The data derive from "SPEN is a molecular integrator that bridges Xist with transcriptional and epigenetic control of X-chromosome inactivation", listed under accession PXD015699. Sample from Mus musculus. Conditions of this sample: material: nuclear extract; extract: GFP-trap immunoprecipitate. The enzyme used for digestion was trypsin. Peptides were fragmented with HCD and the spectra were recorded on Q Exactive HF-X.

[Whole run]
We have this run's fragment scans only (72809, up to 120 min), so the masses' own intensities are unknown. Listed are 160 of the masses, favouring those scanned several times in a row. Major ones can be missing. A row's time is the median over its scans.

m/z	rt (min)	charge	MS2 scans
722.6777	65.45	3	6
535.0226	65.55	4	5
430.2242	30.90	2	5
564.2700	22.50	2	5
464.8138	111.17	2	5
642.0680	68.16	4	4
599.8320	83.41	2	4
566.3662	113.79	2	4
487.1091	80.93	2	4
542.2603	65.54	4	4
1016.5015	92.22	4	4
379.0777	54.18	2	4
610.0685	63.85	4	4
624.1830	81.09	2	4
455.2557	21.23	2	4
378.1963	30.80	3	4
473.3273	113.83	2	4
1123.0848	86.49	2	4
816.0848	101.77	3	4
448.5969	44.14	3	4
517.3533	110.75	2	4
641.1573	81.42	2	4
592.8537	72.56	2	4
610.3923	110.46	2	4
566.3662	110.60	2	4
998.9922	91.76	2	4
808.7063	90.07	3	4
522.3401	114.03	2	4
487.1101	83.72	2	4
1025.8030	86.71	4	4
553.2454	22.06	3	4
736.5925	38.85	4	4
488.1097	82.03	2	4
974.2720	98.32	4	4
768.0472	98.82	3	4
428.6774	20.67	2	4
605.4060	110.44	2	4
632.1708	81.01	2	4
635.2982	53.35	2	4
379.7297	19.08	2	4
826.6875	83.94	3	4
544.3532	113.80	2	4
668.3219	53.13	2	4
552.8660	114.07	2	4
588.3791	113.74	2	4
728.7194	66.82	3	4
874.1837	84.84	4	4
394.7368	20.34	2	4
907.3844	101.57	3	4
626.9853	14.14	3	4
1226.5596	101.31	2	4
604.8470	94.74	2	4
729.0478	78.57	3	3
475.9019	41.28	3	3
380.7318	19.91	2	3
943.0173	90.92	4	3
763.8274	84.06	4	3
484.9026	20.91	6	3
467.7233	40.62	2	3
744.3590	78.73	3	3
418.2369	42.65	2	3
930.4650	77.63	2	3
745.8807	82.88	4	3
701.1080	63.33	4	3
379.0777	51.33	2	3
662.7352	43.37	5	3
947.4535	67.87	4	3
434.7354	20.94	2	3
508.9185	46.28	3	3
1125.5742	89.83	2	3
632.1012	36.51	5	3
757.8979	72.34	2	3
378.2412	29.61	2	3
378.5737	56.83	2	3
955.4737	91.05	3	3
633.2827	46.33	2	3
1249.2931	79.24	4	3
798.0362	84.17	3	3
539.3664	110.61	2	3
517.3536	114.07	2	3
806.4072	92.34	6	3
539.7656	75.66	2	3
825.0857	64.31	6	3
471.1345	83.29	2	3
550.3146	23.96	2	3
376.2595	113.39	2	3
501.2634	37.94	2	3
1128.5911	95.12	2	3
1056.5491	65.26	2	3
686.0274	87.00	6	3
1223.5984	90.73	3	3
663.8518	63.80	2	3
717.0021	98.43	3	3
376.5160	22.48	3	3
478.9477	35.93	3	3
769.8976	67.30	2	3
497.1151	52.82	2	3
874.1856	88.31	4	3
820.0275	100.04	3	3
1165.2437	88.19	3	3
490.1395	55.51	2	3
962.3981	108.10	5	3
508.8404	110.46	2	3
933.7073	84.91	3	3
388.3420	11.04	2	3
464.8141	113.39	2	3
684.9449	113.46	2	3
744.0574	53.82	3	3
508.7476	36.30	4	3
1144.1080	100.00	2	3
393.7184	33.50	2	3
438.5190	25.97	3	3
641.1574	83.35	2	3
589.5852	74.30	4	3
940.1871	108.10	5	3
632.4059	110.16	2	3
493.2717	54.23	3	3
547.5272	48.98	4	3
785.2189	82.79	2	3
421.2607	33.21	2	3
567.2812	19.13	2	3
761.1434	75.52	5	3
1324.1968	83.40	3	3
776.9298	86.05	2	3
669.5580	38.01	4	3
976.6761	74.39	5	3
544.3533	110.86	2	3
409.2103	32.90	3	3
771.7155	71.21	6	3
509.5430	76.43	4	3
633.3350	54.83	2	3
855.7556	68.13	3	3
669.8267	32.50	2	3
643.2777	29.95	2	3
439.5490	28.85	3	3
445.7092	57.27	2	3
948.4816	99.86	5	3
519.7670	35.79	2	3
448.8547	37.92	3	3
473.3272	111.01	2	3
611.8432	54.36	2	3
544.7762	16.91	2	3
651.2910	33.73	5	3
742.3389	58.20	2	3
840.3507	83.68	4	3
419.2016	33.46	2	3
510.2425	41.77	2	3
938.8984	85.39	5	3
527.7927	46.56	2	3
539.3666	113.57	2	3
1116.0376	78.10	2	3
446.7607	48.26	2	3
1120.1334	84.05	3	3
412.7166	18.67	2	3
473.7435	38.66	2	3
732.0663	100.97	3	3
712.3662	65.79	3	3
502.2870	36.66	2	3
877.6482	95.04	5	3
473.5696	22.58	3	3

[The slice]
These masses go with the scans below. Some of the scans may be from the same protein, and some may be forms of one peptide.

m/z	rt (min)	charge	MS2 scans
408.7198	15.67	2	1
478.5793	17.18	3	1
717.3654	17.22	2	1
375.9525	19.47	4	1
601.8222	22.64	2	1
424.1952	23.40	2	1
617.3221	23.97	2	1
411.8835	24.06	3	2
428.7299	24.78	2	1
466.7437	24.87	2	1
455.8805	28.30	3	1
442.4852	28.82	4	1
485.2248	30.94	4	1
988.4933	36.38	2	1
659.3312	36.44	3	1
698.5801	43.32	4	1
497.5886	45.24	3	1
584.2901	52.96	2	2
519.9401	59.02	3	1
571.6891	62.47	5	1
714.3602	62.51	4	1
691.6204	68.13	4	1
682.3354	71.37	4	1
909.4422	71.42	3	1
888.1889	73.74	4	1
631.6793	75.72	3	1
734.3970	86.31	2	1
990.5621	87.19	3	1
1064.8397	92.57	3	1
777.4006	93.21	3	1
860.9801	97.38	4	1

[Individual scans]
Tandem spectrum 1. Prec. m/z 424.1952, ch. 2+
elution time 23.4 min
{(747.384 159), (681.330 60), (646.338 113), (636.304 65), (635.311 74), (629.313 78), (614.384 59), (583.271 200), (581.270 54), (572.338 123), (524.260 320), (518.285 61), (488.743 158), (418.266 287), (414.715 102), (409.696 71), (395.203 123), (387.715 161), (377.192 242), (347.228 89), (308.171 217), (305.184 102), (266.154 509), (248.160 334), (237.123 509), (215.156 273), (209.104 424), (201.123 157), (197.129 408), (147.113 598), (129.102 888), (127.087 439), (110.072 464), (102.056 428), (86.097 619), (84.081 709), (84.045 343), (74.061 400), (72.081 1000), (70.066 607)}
Peak labels: 147.113 (y1 +K) | 305.184 (y3 +SA) | 583.271 (y5 +YD) | 129.102 (y1-H2O) | 201.123 (y2-NH3) | 74.061 (a1) | 237.123 (a2) | 84.081 (imm(K-NH3))
Candidates, best first: {"TYYDSAK": 0.30}

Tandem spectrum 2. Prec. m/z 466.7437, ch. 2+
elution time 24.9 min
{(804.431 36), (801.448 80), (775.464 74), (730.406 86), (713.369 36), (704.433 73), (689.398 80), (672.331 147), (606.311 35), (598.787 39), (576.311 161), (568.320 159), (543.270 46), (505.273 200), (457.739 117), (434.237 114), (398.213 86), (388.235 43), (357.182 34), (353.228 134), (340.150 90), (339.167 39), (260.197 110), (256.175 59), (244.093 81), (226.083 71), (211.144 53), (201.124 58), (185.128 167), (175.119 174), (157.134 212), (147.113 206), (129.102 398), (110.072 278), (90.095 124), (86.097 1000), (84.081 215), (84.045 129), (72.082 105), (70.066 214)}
Peak labels: 175.119 (y1 +R) | 434.237 (y4 +STA) | 505.273 (y5 +A) | 576.311 (y6 +A) | 689.398 (y7 +L) | 804.431 (y8 +D) | 244.093 (b2 +QD) | 357.182 (b3 +L) | 226.083 (b2-H2O) | 339.167 (b3-H2O) | 340.150 (b3-NH3) | 457.739 (p-H2O++) | 84.045 (imm(Q-NH3)) | 86.097 (imm(L/I))
Candidates, best first: {"QDLAASTAR": 0.99}

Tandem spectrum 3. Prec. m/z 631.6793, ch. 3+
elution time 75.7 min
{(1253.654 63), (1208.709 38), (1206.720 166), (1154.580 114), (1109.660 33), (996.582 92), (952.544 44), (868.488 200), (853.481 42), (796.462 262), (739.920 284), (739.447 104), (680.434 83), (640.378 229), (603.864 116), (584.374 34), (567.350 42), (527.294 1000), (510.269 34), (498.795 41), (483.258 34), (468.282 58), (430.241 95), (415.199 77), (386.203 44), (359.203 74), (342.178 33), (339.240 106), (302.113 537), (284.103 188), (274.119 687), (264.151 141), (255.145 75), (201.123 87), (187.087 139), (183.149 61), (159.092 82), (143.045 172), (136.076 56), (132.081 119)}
Peak labels: 359.203 (y3 +SPR) | 430.241 (y4 +A) | 527.294 (y5 +P) | 264.151 (y5++) | 640.378 (y6 +L) | 739.447 (y7 +V) | 868.488 (y8 +E) | 996.582 (y9 +K) | 498.795 (y9++) | 1109.660 (y10 +L) | 1206.720 (y11 +P) | 603.864 (y11++) | 739.920 (y14++ +SGQ) | 796.462 (y15++ +L) | 302.113 (b2 +DW) | 415.199 (b3 +L) | 1154.580 (b10) | 1253.654 (b11 +V) | 255.145 (y2-NH3) | 342.178 (y3-NH3) | 510.269 (y5-NH3) | 284.103 (b2-H2O) | 274.119 (a2) | 201.123 (int LS) | 339.240 (int PLK) | 386.203 (int LSGQ) | 468.282 (int PLKE) | 567.350 (int PLKEV) | 680.434 (int PLKEVL) | 159.092 (imm(W))
Candidates, best first: {"DWLSGQPLKEVLPASPR": 0.99}

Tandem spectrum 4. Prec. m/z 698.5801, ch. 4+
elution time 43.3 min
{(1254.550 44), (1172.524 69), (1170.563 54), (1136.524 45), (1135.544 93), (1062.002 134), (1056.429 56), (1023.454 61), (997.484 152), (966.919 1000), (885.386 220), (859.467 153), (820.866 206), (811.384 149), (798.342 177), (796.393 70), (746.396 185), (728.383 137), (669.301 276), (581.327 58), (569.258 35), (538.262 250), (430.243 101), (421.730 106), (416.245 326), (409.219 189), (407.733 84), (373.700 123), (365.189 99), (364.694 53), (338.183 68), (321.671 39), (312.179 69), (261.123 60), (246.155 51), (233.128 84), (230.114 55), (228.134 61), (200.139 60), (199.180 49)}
Peak labels: 338.183 (y2 +YR) | 409.219 (y3 +A) | 538.262 (y4 +E) | 669.301 (y5 +M) | 798.342 (y6 +E) | 1056.429 (y8 +EE) | 820.866 (y13++) | 885.386 (y14++ +E) | 966.919 (y15++ +Y) | 1023.454 (y16++ +I) | 746.396 (b6) | 373.700 (b6++) | 430.243 (b7++ +I) | 997.484 (b16++) | 1062.002 (b17++ +E) | 261.123 (y4-NH3++) | 321.671 (b5-NH3++) | 728.383 (b6-H2O) | 364.694 (b6-H2O++) | 365.189 (b6-NH3++) | 421.730 (b7-NH3++)
Candidates, best first: {"KRPYNSIYETREPTEEEMEAYR": 0.99}

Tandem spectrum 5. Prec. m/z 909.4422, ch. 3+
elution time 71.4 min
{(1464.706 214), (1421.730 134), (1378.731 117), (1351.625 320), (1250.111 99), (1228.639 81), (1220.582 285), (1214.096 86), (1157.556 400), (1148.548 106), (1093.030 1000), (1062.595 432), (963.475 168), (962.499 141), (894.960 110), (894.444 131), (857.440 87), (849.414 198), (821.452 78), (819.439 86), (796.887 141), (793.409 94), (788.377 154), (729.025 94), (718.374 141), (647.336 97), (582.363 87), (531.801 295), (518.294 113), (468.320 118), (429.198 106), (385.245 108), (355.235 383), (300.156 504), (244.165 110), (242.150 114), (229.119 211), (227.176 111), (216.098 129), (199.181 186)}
Peak labels: 821.452 (y6) | 1228.639 (y9 +PYF) | 793.409 (y12++ +RSN) | 894.444 (y14++ +SD) | 1093.030 (y17++ +PYH) | 1157.556 (y18++ +E) | 1214.096 (y19++ +I) | 229.119 (b2 +LD) | 300.156 (b3 +A) | 1148.548 (y18-H2O++) | 429.198 (int DAIE)
Candidates, best first: {"LDAIEPYHSDRSNPYFEYLQIR": 0.90}
Looks chimeric with: LIQLMEEIMAEKENK (2+), giving 227.176 (b2) | 355.235 (b3) | 468.320 (b4) | 518.294 (y4) | 647.336 (y5) | 718.374 (y6) | 849.414 (y7) | 857.440 (b7) | 962.499 (y8) | 1220.582 (y10) | 1351.625 (y11) | 1464.706 (y12)

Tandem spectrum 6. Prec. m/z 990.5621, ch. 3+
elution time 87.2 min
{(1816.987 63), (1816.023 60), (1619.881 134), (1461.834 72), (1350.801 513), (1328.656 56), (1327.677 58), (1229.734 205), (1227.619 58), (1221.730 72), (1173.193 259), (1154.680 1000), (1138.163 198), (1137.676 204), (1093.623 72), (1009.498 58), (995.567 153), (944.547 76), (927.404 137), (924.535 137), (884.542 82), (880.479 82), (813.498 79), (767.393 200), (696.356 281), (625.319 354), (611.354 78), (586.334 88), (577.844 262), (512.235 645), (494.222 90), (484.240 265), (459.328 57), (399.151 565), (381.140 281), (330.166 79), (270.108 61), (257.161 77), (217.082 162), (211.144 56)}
Peak labels: 459.328 (y4) | 944.547 (y8) | 1154.680 (y10 +PL) | 577.844 (y10++) | 1350.801 (y12 +PV) | 1137.676 (y20++) | 1173.193 (y21++ +A) | 1229.734 (y22++ +L) | 270.108 (b3 +(pyro)-QAS) | 399.151 (b4 +E) | 512.235 (b5 +I) | 625.319 (b6 +L) | 696.356 (b7 +A) | 767.393 (b8 +A) | 1009.498 (b10 +QN) | 1619.881 (b15) | 1461.834 (y13-NH3) | 1093.623 (y19-NH3++) | 381.140 (b4-H2O) | 494.222 (b5-H2O) | 484.240 (a5) | 211.144 (int PL) | 217.082 (int SE) | 257.161 (int QK) | 330.166 (int SEI)
Candidates, best first: {"(pyro)-QASEILAAQNLLQKQPVPLEQVEALKK": 0.90}

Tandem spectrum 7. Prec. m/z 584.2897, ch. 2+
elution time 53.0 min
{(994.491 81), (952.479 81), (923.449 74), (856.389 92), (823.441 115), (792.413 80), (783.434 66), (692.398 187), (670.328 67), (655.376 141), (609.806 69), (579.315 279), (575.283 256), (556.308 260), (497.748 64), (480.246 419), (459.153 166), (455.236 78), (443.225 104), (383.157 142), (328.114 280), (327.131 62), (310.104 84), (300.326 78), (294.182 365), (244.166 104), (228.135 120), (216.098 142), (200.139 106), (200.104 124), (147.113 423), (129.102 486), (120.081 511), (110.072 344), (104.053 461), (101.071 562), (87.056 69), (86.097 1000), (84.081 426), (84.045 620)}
Peak labels: 147.113 (y1 +K) | 294.182 (y2 +F) | 480.246 (y4 +GE) | 579.315 (y5 +V) | 692.398 (y6 +L) | 823.441 (y7 +M) | 952.479 (y8 +E) | 216.098 (b2 +QS) | 129.102 (y1-H2O) | 327.131 (b3-H2O) | 328.114 (b3-NH3) | 459.153 (b4-NH3) | 670.328 (b6-H2O) | 856.389 (b8-H2O) | 101.071 (a1) | 575.283 (p-H2O++) | 84.045 (imm(E-H2O)) | 84.081 (imm(K-NH3)) | 86.097 (imm(L/I)) | 104.053 (imm(M)) | 120.081 (imm(F))
Candidates, best first: {"QSEMLVGEFK": 0.99}

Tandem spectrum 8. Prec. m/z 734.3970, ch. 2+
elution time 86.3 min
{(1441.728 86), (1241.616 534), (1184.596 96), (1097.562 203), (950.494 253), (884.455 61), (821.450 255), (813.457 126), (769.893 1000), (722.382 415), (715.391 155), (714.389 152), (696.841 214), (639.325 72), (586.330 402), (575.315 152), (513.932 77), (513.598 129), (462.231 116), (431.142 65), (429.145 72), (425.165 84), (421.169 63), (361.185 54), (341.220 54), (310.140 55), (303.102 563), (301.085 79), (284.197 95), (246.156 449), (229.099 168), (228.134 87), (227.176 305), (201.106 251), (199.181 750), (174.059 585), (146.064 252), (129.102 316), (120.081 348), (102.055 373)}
Peak labels: 246.156 (y2 +AR) | 361.185 (y3 +D) | 462.231 (y4 +T) | 575.315 (y5 +I) | 722.382 (y6 +F) | 821.450 (y7 +V) | 950.494 (y8 +E) | 1097.562 (y9 +F) | 1184.596 (y10 +S) | 1241.616 (y11 +G) | 227.176 (b2 +LL) | 284.197 (b3 +G) | 199.181 (a2) | 421.169 (int GSFE) | 102.055 (imm(E)) | 120.081 (imm(F))
Candidates, best first: {"LLGSFEVFITDAR": 0.99}

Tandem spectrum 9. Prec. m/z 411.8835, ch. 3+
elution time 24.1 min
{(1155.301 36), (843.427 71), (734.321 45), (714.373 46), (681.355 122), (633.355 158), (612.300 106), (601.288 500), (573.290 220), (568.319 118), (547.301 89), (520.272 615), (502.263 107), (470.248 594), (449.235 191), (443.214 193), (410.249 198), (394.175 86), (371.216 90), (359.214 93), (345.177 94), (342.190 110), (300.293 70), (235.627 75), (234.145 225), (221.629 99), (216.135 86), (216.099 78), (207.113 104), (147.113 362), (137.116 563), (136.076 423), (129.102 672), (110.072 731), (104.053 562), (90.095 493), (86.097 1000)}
Peak labels: 147.113 (y1 +K) | 234.145 (y2 +S) | 449.235 (y4 +SQ) | 520.272 (y5 +A) | 633.355 (y6 +L) | 342.190 (b3 +NRA) | 470.248 (b4 +Q) | 235.627 (b4++) | 601.288 (b5 +M) | 714.373 (b6 +L) | 129.102 (y1-H2O) | 216.135 (y2-H2O) | 345.177 (y3-NH3) | 502.263 (y5-H2O) | 573.290 (a5) | 216.099 (int SQ) | 86.097 (imm(L/I)) | 104.053 (imm(M))
Candidates, best first: {"NRAQMLASQSK": 0.99}

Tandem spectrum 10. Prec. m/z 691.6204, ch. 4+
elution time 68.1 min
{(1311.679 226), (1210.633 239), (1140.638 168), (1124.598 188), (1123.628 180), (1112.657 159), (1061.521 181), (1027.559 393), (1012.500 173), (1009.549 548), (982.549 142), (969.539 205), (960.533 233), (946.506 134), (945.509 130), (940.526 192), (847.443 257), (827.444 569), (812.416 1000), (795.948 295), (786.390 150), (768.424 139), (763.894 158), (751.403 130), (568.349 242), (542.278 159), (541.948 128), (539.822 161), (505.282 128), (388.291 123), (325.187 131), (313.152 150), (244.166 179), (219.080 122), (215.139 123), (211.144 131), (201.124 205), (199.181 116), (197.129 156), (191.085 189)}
Peak labels: 388.291 (y3 +LKK) | 960.533 (y8) | 1210.633 (y10 +SY) | 1311.679 (y11 +T) | 763.894 (y13++ +SQ) | 812.416 (y14++ +P) | 541.948 (y14+++) | 219.080 (b2 +SM) | 827.444 (b7) | 940.526 (b8 +L) | 1027.559 (b9 +S) | 1140.638 (b10 +L) | 1009.549 (b9-H2O) | 505.282 (b9-H2O++) | 1123.628 (b10-NH3) | 768.424 (b14-H2O++) | 191.085 (a2) | 201.124 (int LS) | 211.144 (int PL) | 313.152 (int PSQ) | 542.278 (y14+++ M+1)
Candidates, best first: {"SMLRPLELSLPSQTSYSENEILKK": 0.90}

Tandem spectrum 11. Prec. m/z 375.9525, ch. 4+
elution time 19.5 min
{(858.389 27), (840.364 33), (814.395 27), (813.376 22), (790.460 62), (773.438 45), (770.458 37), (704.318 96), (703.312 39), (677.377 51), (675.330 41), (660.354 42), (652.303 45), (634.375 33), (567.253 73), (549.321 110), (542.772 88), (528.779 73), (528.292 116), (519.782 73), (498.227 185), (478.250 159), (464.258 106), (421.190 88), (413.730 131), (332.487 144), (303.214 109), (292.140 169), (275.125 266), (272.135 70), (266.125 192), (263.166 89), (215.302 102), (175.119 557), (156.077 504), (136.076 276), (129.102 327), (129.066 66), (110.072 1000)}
Peak labels: 175.119 (y1 +R) | 303.214 (y2 +K) | 272.135 (b2 +RD) | 413.730 (b7++) | 478.250 (b8++ +E) | 542.772 (b9++ +E) | 528.292 (y4-H2O)
Candidates, best first: {"RDEGRLVEENKR": 0.99}

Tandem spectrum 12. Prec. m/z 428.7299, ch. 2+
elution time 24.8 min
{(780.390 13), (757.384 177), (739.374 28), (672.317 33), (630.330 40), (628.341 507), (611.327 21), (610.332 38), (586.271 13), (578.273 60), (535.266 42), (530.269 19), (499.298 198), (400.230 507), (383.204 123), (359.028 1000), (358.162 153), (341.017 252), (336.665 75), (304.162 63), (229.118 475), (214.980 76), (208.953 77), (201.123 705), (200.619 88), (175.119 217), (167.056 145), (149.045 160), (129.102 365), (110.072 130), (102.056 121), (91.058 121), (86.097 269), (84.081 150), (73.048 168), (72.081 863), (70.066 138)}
Peak labels: 175.119 (y1 +R) | 400.230 (y3 +PQ) | 499.298 (y4 +V) | 628.341 (y5 +E) | 757.384 (y6 +E) | 229.118 (b2 +VE) | 358.162 (b3 +E) | 383.204 (y3-NH3) | 610.332 (y5-H2O) | 739.374 (y6-H2O) | 201.123 (a2) | 70.066 (imm(P)) | 72.081 (imm(V)) | 102.056 (imm(E))
Candidates, best first: {"VEEVPQR": 0.99}

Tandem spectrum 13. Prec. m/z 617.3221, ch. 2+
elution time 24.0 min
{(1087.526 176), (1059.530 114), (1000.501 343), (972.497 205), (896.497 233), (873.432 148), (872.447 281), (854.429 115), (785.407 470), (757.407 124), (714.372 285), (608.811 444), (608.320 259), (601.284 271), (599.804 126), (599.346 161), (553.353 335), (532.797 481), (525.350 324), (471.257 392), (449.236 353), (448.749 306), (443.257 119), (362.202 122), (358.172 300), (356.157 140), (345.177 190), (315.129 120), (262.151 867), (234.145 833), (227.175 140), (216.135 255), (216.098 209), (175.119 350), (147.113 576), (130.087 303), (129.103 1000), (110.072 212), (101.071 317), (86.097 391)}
The same neutral mass as scan 9, at another charge and at about the same time. Shared peaks include that scan's b5, b6, y1, y2 and y4.
Peak labels: 147.113 (y1 +K) | 234.145 (y2 +S) | 362.202 (y3 +Q) | 449.236 (y4 +S) | 601.284 (b5) | 714.372 (b6 +L) | 785.407 (b7 +A) | 872.447 (b8 +S) | 1000.501 (b9 +Q) | 1087.526 (b10 +S) | 129.103 (y1-H2O) | 130.087 (y1-NH3) | 216.135 (y2-H2O) | 345.177 (y3-NH3) | 854.429 (b8-H2O) | 608.320 (p-H2O++) | 608.811 (p-NH3++) | 216.098 (int SQ) | 86.097 (imm(L/I)) | 101.071 (imm(Q))
Candidates, best first: {"NRAQMLASQSK": 0.98}

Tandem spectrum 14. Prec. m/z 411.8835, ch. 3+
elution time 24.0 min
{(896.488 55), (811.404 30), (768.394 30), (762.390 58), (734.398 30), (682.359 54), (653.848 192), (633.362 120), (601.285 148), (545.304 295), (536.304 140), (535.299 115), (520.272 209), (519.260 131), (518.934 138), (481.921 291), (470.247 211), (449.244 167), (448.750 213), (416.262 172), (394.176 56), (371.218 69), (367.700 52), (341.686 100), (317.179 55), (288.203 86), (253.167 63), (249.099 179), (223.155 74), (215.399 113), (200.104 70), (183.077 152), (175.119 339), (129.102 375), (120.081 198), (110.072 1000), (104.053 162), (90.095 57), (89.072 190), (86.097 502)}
The same precursor as scan 9 and at about the same time. The peaks in common include that scan's b4, b5, y4, y5 and y6.
Peak labels: 449.244 (y4) | 520.272 (y5 +A) | 633.362 (y6 +L) | 317.179 (y6++) | 470.247 (b4) | 601.285 (b5 +M) | 129.102 (y1-H2O) | 768.394 (b7-NH3) | 86.097 (imm(L/I)) | 104.053 (imm(M))
Candidates, best first: {"NRAQMLASQSK": 0.90}

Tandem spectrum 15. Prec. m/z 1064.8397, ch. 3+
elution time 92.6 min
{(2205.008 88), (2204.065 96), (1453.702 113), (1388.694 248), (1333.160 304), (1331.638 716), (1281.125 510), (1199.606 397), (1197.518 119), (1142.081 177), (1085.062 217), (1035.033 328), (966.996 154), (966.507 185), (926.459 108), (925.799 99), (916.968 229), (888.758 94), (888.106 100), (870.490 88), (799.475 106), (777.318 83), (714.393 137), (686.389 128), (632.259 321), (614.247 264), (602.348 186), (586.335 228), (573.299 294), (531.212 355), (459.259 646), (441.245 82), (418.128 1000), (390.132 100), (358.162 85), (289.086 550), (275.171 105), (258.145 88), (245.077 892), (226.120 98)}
Peak labels: 275.171 (y2 +QK) | 459.259 (y4 +PS) | 573.299 (y5 +N) | 686.389 (y6 +L) | 799.475 (y7 +L) | 916.968 (y15++) | 966.507 (y16++ +V) | 1035.033 (y17++ +H) | 1142.081 (y19++ +DV) | 1199.606 (y20++ +D) | 1281.125 (y21++ +Y) | 1331.638 (y22++ +T) | 925.799 (y23+++ +L) | 289.086 (b2 +(ac)-MD) | 418.128 (b3 +E) | 531.212 (b4 +L) | 632.259 (b5 +T) | 1197.518 (b19++) | 258.145 (y2-NH3) | 441.245 (y4-H2O) | 614.247 (b5-H2O) | 777.318 (b6-H2O) | 390.132 (a3) | 245.077 (int DE) | 358.162 (int DEL)
Candidates, best first: {"(ac)-MDELTYDDVHVNFTREEWALLNPSQK": 0.99}

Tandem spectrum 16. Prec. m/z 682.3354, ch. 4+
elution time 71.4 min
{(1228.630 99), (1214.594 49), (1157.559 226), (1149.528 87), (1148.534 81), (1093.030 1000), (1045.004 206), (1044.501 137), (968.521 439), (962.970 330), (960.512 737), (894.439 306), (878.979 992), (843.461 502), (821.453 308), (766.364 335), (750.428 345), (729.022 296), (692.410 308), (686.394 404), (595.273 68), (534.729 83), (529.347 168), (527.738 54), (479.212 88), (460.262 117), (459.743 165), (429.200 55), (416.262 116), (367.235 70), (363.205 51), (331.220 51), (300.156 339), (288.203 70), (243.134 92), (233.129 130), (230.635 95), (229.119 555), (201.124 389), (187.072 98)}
The same neutral mass as scan 5, at another charge and at about the same time. Recurring here: scan 5's b2, b3, y6, y9, y14++, y17++ and y18++.
Peak labels: 288.203 (y2 +IR) | 416.262 (y3 +Q) | 529.347 (y4 +L) | 692.410 (y5 +Y) | 821.453 (y6 +E) | 968.521 (y7 +F) | 1228.630 (y9 +PY) | 894.439 (y14++) | 962.970 (y15++ +H) | 1044.501 (y16++ +Y) | 1093.030 (y17++ +P) | 729.022 (y17+++) | 1157.559 (y18++ +E) | 229.119 (b2 +LD) | 300.156 (b3 +A) | 1148.534 (y18-H2O++) | 201.124 (a2) | 187.072 (int DA) | 243.134 (int IE) | 429.200 (int DAIE) | 1045.004 (y16++ M+1)
Candidates, best first: {"LDAIEPYHSDRSNPYFEYLQIR": 0.99}

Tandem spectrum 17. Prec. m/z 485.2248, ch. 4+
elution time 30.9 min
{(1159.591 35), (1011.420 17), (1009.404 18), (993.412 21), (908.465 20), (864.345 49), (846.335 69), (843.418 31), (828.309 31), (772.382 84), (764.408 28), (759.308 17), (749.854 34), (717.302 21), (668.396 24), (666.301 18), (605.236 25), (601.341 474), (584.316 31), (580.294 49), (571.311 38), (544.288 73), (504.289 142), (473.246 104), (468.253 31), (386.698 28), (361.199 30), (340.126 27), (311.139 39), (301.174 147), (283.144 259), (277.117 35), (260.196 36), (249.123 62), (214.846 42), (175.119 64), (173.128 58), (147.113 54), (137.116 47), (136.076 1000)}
Peak labels: 147.113 (y1 +K) | 504.289 (y4 +SNR) | 601.341 (y5 +P) | 301.174 (y5++) | 764.408 (y6 +Y) | 908.465 (y8 +GS) | 1159.591 (y11 +PGP) | 580.294 (y11++) | 749.854 (y14++ +SDH) | 311.139 (b2 +YF) | 584.316 (y5-NH3) | 283.144 (a2) | 249.123 (int FE-CO) | 277.117 (int FE) | 340.126 (int SDH) | 136.076 (imm(Y))
Candidates, best first: {"YFESDHPGPGSYPSNRK": 0.99}

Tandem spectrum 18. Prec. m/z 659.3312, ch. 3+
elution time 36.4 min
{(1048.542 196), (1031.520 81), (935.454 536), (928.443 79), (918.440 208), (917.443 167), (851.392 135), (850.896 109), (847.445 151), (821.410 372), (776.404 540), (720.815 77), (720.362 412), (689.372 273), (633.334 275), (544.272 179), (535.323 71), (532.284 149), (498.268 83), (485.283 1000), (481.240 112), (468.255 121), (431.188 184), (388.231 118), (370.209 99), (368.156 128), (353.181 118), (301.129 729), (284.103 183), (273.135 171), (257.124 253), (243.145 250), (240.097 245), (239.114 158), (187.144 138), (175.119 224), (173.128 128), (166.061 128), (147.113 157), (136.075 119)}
Peak labels: 175.119 (y1 +R) | 532.284 (y4 +QQT) | 633.334 (y5 +T) | 720.362 (y6 +S) | 821.410 (y7 +T) | 935.454 (y8 +N) | 1048.542 (y9 +L) | 431.188 (b4) | 544.272 (b5 +L) | 928.443 (b8 +QQQ) | 917.443 (y8-H2O) | 1031.520 (y9-NH3) | 370.209 (int QQL) | 498.268 (int QQLQ)
Candidates, best first: {"SSQQLQQQLNTSTQQTR": 0.99}

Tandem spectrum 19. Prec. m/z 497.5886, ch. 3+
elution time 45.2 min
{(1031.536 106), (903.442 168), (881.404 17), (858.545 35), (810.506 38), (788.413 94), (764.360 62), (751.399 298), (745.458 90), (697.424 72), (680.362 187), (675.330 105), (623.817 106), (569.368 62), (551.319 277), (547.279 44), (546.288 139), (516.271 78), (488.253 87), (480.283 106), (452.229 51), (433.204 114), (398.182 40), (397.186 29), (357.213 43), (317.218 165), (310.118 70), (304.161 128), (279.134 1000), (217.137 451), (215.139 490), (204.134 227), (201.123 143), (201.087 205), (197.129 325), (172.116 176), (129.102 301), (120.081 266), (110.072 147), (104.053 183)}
Peak labels: 304.161 (y2 +ER) | 433.204 (y3 +E) | 546.288 (y4 +I) | 675.330 (y5 +E) | 788.413 (y6 +L) | 903.442 (y7 +D) | 452.229 (y7++) | 1031.536 (y8 +K) | 516.271 (y8++) | 623.817 (y10++ +SQ) | 680.362 (y11++ +L) | 217.137 (a2) | 357.213 (int KDL) | 104.053 (imm(M))
Candidates, best first: {"MLSQKDLEIEER": 0.99}

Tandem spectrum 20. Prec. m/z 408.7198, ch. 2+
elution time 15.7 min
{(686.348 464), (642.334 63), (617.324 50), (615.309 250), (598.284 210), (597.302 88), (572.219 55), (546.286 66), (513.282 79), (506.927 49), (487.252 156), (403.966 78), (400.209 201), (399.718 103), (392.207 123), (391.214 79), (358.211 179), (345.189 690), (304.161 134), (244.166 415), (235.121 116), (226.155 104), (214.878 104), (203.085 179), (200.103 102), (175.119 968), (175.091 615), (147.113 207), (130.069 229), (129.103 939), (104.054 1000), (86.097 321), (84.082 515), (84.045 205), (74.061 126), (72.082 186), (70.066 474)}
Peak labels: -
Candidates, best first: none found

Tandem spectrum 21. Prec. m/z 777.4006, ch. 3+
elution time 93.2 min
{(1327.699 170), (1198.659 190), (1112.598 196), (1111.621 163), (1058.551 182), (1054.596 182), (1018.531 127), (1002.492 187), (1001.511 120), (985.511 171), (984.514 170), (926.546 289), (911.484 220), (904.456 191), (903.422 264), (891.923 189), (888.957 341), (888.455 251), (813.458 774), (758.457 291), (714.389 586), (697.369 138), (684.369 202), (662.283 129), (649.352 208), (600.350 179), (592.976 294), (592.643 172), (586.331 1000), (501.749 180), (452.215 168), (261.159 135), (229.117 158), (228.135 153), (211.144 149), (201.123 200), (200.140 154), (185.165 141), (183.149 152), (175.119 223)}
Peak labels: -
Candidates, best first: not identified

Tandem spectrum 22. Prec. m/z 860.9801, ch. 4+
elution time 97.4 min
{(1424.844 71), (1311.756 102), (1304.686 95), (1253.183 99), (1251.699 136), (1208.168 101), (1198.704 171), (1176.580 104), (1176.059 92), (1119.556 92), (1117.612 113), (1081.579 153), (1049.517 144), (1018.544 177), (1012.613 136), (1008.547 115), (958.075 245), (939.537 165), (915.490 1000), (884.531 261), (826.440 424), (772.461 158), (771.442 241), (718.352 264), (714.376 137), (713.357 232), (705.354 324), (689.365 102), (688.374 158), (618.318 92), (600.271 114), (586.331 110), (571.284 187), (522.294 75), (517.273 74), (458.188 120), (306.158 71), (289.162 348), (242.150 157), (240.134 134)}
Peak labels: 771.442 (y6) | 884.531 (y7 +I) | 1012.613 (y8 +K) | 1198.704 (y9 +W) | 1311.756 (y10 +L) | 1424.844 (y11 +I) | 958.075 (y15++) | 1208.168 (y20++) | 1251.699 (y21++ +S) | 600.271 (b5) | 713.357 (b6 +L) | 826.440 (b7 +L) | 939.537 (b8 +L) | 1008.547 (b9-H2O)
Candidates, best first: {"KNNNELLLSGSENLFLMVILWKIPEKELR": 0.90}

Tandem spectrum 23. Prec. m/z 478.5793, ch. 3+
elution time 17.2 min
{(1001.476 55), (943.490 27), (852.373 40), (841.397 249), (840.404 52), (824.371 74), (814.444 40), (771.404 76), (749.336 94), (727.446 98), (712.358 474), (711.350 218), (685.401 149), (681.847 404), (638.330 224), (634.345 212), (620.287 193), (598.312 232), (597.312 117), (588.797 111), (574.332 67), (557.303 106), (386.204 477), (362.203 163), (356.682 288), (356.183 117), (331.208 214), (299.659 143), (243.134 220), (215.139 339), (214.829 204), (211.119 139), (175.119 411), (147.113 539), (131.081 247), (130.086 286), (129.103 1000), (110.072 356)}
Peak labels: 147.113 (y1 +K) | 362.203 (y3 +SQ) | 620.287 (y5 +EE) | 749.336 (y6 +E) | 638.330 (y10++) | 681.847 (y11++ +S) | 557.303 (b5) | 685.401 (b6 +K) | 814.444 (b7 +E) | 943.490 (b8 +E) | 129.103 (y1-H2O) | 130.086 (y1-NH3) | 131.081 (a2)
Candidates, best first: {"ASLREKEEESQK": 0.99}

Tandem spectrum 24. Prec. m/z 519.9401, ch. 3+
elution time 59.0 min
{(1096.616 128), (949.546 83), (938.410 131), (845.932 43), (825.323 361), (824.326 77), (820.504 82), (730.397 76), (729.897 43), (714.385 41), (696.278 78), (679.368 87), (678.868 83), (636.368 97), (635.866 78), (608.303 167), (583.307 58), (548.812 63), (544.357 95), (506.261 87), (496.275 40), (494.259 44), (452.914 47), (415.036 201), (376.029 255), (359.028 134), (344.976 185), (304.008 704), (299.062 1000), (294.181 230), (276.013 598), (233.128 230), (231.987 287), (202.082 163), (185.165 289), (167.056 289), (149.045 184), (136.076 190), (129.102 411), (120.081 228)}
Peak labels: 544.357 (y4) | 820.504 (y6 +YL) | 949.546 (y7 +E) | 1096.616 (y8 +F) | 548.812 (y8++) | 678.868 (y10++ +PY) | 452.914 (y10+++) | 202.082 (b2 +SN) | 129.102 (y1-H2O) | 120.081 (imm(F)) | 136.076 (imm(Y)) | 679.368 (y10++ M+1)
Candidates, best first: {"SNPYFEYLQIRK": 0.90}

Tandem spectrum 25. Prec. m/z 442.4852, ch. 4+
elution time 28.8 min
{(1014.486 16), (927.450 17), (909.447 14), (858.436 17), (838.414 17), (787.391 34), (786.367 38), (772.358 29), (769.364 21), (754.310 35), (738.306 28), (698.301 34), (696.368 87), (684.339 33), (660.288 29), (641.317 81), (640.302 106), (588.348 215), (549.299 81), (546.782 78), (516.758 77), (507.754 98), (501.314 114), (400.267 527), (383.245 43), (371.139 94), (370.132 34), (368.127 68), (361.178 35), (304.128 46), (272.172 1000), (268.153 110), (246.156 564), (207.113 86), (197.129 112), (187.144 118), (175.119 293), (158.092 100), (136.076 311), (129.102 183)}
Peak labels: 400.267 (y3 +PRK) | 501.314 (y4 +T) | 588.348 (y5 +S) | 516.758 (b9++) | 684.339 (b12++ +FST) | 129.102 (y1-H2O) | 383.245 (y3-NH3) | 507.754 (b9-H2O++)
Candidates, best first: {"EFRKPEASSFSTPRK": 0.90}

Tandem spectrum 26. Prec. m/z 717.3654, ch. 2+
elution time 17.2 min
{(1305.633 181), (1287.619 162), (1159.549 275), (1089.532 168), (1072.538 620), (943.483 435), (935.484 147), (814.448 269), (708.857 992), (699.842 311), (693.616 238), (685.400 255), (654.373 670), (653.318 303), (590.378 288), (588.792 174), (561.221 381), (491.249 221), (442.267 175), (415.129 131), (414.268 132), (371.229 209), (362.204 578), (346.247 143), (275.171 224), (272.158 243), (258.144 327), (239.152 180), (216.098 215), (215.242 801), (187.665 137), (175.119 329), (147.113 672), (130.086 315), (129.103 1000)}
Same neutral mass as scan 23, at another charge and at about the same time. The peaks in common include scan 23's b6, b7, b8, y1 and y3.
Peak labels: 147.113 (y1 +K) | 275.171 (y2 +Q) | 362.204 (y3 +S) | 491.249 (y4 +E) | 272.158 (b3 +ASL) | 685.400 (b6 +REK) | 814.448 (b7 +E) | 943.483 (b8 +E) | 1072.538 (b9 +E) | 1159.549 (b10 +S) | 1287.619 (b11 +Q) | 129.103 (y1-H2O) | 130.086 (y1-NH3) | 258.144 (y2-NH3) | 708.857 (p-NH3++) | 216.098 (int SQ)
Candidates, best first: {"ASLREKEEESQK": 0.99}

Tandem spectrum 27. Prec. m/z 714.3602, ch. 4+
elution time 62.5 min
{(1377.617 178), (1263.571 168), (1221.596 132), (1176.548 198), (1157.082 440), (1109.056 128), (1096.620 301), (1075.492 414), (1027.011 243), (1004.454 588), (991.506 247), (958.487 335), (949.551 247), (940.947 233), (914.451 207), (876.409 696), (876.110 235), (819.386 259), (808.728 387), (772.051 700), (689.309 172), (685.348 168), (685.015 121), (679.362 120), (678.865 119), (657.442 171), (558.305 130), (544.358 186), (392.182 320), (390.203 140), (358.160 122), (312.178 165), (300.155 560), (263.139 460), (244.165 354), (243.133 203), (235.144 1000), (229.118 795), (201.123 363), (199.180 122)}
Relative to scan 16, this peptide measures about 128.10 Da heavier. Recurring here: that scan's b2 and b3. Shifted by that mass, divided by the ion's charge: scan 16's y3 to 544.358 (y4 here), y4 to 657.442 (y5 here), y6 to 949.551 (y7 here), y7 to 1096.620 (y8 here), y14++ to 958.487 (y15++ here).
Peak labels: 544.358 (y4) | 657.442 (y5 +L) | 949.551 (y7 +EY) | 1096.620 (y8 +F) | 678.865 (y10++ +PY) | 958.487 (y15++) | 1027.011 (y16++ +H) | 685.015 (y16+++) | 1157.082 (y18++ +PY) | 1221.596 (y19++ +E) | 876.110 (y21+++ +AI) | 914.451 (y22+++ +D) | 229.118 (b2 +LD) | 300.155 (b3 +A) | 201.123 (a2) | 679.362 (y10++ M+1) | 685.348 (y16+++ M+1)
Candidates, best first: {"LDAIEPYHSDRSNPYFEYLQIRK": 0.99}
Looks chimeric with: YVELFLNSTAGASGGAYEHR (3+), giving 263.139 (b2) | 312.178 (y2) | 392.182 (b3) | 1004.454 (y10) | 1075.492 (y11) | 1176.548 (y12) | 1263.571 (y13) | 1377.617 (y14)

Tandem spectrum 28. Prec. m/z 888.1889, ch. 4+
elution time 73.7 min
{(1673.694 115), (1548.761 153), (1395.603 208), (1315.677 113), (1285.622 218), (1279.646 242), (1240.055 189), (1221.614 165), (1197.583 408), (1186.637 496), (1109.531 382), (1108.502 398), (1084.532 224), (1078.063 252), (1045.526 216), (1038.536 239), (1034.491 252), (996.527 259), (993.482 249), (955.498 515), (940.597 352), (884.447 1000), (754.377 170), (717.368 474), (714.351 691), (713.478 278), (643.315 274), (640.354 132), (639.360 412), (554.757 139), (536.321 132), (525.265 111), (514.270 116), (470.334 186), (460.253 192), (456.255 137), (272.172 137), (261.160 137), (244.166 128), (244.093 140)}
Peak labels: 470.334 (y4) | 713.478 (y6 +SR) | 940.597 (y8 +NL) | 536.321 (y9++ +M) | 996.527 (y17++) | 1078.063 (y18++ +Y) | 1221.614 (y21++ +ASE) | 456.255 (b5) | 717.368 (b8 +GGF) | 993.482 (b10 +FE) | 1108.502 (b11 +D) | 554.757 (b11++) | 1395.603 (b14 +ASE) | 1673.694 (b16 +YD) | 1240.055 (b23++)
Candidates, best first: {"KGQAAGGFFEDASEYDKSLSFQDMNLSRPLLK": 0.90}

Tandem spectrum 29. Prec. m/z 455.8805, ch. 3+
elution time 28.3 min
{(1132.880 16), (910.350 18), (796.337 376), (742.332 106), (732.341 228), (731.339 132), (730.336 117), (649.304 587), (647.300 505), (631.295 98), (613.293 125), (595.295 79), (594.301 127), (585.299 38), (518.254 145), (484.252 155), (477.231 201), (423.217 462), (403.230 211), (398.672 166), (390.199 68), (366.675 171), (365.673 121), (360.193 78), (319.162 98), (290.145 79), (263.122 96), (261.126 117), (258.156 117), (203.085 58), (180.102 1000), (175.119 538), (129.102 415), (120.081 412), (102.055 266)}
Peak labels: 319.162 (y3 +GDK) | 390.199 (y4 +A) | 477.231 (y5 +S) | 258.156 (b2 +RT) | 484.252 (b4 +PE) | 613.293 (b5 +E) | 742.332 (b6 +E) | 129.102 (y1-H2O) | 585.299 (a5) | 102.055 (imm(E)) | 120.081 (imm(F))
Candidates, best first: {"RTPEEEFSAGDK": 0.99}

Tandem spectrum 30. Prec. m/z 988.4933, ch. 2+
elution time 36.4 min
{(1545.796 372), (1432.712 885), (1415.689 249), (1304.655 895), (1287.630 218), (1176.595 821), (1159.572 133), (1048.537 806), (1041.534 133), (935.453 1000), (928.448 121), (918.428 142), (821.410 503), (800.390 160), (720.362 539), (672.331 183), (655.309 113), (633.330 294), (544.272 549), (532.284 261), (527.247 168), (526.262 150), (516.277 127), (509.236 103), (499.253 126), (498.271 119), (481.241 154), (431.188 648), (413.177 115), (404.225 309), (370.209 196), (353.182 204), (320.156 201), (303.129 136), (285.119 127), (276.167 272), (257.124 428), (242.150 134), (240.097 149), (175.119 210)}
Same neutral mass as scan 18, in a different charge state and at about the same time. Recurring here: scan 18's b8, y1, y4, y5, y6, y7, y8 and y9.
Peak labels: 175.119 (y1 +R) | 276.167 (y2 +T) | 404.225 (y3 +Q) | 532.284 (y4 +Q) | 633.330 (y5 +T) | 720.362 (y6 +S) | 821.410 (y7 +T) | 935.453 (y8 +N) | 1048.537 (y9 +L) | 1176.595 (y10 +Q) | 1304.655 (y11 +Q) | 1432.712 (y12 +Q) | 1545.796 (y13 +L) | 303.129 (b3 +SSQ) | 431.188 (b4 +Q) | 544.272 (b5 +L) | 672.331 (b6 +Q) | 800.390 (b7 +Q) | 928.448 (b8 +Q) | 1041.534 (b9 +L) | 918.428 (y8-NH3) | 1159.572 (y10-NH3) | 1287.630 (y11-NH3) | 1415.689 (y12-NH3) | 285.119 (b3-H2O) | 413.177 (b4-H2O) | 526.262 (b5-H2O) | 527.247 (b5-NH3) | 655.309 (b6-NH3) | 516.277 (a5) | 242.150 (int QL) | 257.124 (int QQ) | 370.209 (int QQL) | 498.271 (int QQLQ)
Candidates, best first: {"SSQQLQQQLNTSTQQTR": 0.99}

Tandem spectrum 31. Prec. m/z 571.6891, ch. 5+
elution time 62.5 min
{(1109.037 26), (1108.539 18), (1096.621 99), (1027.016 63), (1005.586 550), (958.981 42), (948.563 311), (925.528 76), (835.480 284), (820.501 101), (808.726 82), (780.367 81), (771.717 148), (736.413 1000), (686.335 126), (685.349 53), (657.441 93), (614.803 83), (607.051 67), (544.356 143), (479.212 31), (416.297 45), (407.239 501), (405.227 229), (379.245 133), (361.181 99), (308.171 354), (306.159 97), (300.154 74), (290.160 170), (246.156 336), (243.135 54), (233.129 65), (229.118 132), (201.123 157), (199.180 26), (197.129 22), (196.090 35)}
Same neutral mass as scan 27, at another charge and at about the same time. Recurring here: scan 27's b2, b3, y4, y5, y8 and y16++.
Peak labels: 416.297 (y3 +IRK) | 544.356 (y4 +Q) | 657.441 (y5 +L) | 820.501 (y6 +Y) | 1096.621 (y8 +FE) | 1027.016 (y16++) | 1108.539 (y17++ +Y) | 771.717 (y18+++ +P) | 229.118 (b2 +LD) | 300.154 (b3 +A) | 201.123 (a2) | 1109.037 (y17++ M+1)
Candidates, best first: {"LDAIEPYHSDRSNPYFEYLQIRK": 0.90}
Looks chimeric with: HGLVPFAFVR (2+), giving 308.171 (b3) | 407.239 (b4) | 736.413 (y6) | 835.480 (y7) | 948.563 (y8) | 1005.586 (y9)

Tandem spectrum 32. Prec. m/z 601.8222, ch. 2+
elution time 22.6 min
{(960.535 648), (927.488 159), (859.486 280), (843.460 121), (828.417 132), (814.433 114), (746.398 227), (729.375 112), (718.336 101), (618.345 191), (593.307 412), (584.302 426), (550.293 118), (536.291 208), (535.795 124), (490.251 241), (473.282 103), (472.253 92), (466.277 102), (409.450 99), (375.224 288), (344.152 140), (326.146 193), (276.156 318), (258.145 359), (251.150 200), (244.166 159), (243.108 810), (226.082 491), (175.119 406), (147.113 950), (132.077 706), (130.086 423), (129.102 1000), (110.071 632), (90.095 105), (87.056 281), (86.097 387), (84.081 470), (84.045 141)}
Peak labels: 147.113 (y1 +K) | 276.156 (y2 +E) | 375.224 (y3 +V) | 490.251 (y4 +D) | 618.345 (y5 +K) | 746.398 (y6 +Q) | 859.486 (y7 +L) | 960.535 (y8 +T) | 243.108 (b2 +NQ) | 344.152 (b3 +T) | 828.417 (b7) | 927.488 (b8 +V) | 129.102 (y1-H2O) | 130.086 (y1-NH3) | 258.145 (y2-H2O) | 729.375 (y6-NH3) | 472.253 (y8-NH3++) | 535.795 (y9-H2O++) | 536.291 (y9-NH3++) | 226.082 (b2-NH3) | 326.146 (b3-H2O) | 87.056 (a1) | 593.307 (p-NH3++) | 84.045 (imm(E-H2O)) | 84.081 (imm(K-NH3)) | 86.097 (imm(L/I))
Candidates, best first: {"NQTLQKDVEK": 0.99}

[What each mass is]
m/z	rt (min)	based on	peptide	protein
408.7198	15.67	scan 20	no label	-
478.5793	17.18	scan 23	ASLREKEEESQK	Uaca
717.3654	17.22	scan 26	ASLREKEEESQK	Uaca
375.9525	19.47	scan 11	RDEGRLVEENKR	Uaca
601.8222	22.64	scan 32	NQTLQKDVEK	Uaca
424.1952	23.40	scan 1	TYYDSAK (only a guess)	Uaca, if the peptide is right
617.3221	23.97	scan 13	NRAQMLASQSK	Ankrd11
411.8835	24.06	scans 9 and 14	NRAQMLASQSK	Ankrd11
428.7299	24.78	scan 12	VEEVPQR	Ankrd11
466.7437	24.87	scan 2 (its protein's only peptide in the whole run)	QDLAASTAR	Elp4 (rests on one peptide)
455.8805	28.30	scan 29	RTPEEEFSAGDK	Ankrd11
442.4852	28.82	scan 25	EFRKPEASSFSTPRK	Rsl1d1
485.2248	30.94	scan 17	YFESDHPGPGSYPSNRK	Uaca
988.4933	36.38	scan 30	SSQQLQQQLNTSTQQTR	Ankrd11
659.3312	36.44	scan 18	SSQQLQQQLNTSTQQTR	Ankrd11
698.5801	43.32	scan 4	KRPYNSIYETREPTEEEMEAYR	Slu7
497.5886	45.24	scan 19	MLSQKDLEIEER	Ankrd11
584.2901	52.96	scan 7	QSEMLVGEFK	Uaca
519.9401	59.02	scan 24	SNPYFEYLQIRK	Ankrd11
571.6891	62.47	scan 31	LDAIEPYHSDRSNPYFEYLQIRK	Ankrd11
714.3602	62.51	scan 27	LDAIEPYHSDRSNPYFEYLQIRK	Ankrd11
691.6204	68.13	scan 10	SMLRPLELSLPSQTSYSENEILKK	Uaca
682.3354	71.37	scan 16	LDAIEPYHSDRSNPYFEYLQIR	Ankrd11
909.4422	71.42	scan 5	LDAIEPYHSDRSNPYFEYLQIR	Ankrd11
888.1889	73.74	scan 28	KGQAAGGFFEDASEYDKSLSFQDMNLSRPLLK	Ddx27
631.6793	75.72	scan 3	DWLSGQPLKEVLPASPR	Ankrd11
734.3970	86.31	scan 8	LLGSFEVFITDAR	Rsl1d1
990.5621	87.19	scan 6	(pyro)-QASEILAAQNLLQKQPVPLEQVEALKK	Uaca
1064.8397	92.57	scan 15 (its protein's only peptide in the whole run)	(ac)-MDELTYDDVHVNFTREEWALLNPSQK	RIKEN cDNA A630089N07 gene (A0A338P6D3) (rests on one peptide)
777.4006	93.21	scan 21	no label	-
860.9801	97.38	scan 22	KNNNELLLSGSENLFLMVILWKIPEKELR	Rsl1d1

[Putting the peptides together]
- Scans 3, 5, 9, 12, 13, 14, 16, 18, 19, 24, 27, 29, 30 and 31: 9 peptides of Ankyrin repeat domain-containing protein 11 (Ankrd11, E9Q4F7). These scans cover residues 1576-1587, 1662-1678, 1782-1793, 2311-2317, 2321-2331, 2372-2388 and 2404-2426 of its 2643 residues.
- Scans 6, 7, 10, 11, 17, 23, 26 and 32: 7 peptides of Uveal autoantigen with coiled-coil domains and ankyrin repeats (Uaca, Q8CGB3). These scans cover residues 380-396, 426-449, 574-595, 714-723, 1098-1124 and 1187-1198 of its 1411 residues. Scan 1 may belong here too.
- Scans 8, 22 and 25: 3 peptides of Ribosomal L1 domain-containing protein 1 (Rsl1d1, Q8BVY0). These scans cover residues 51-79, 147-159 and 418-432 of its 452 residues.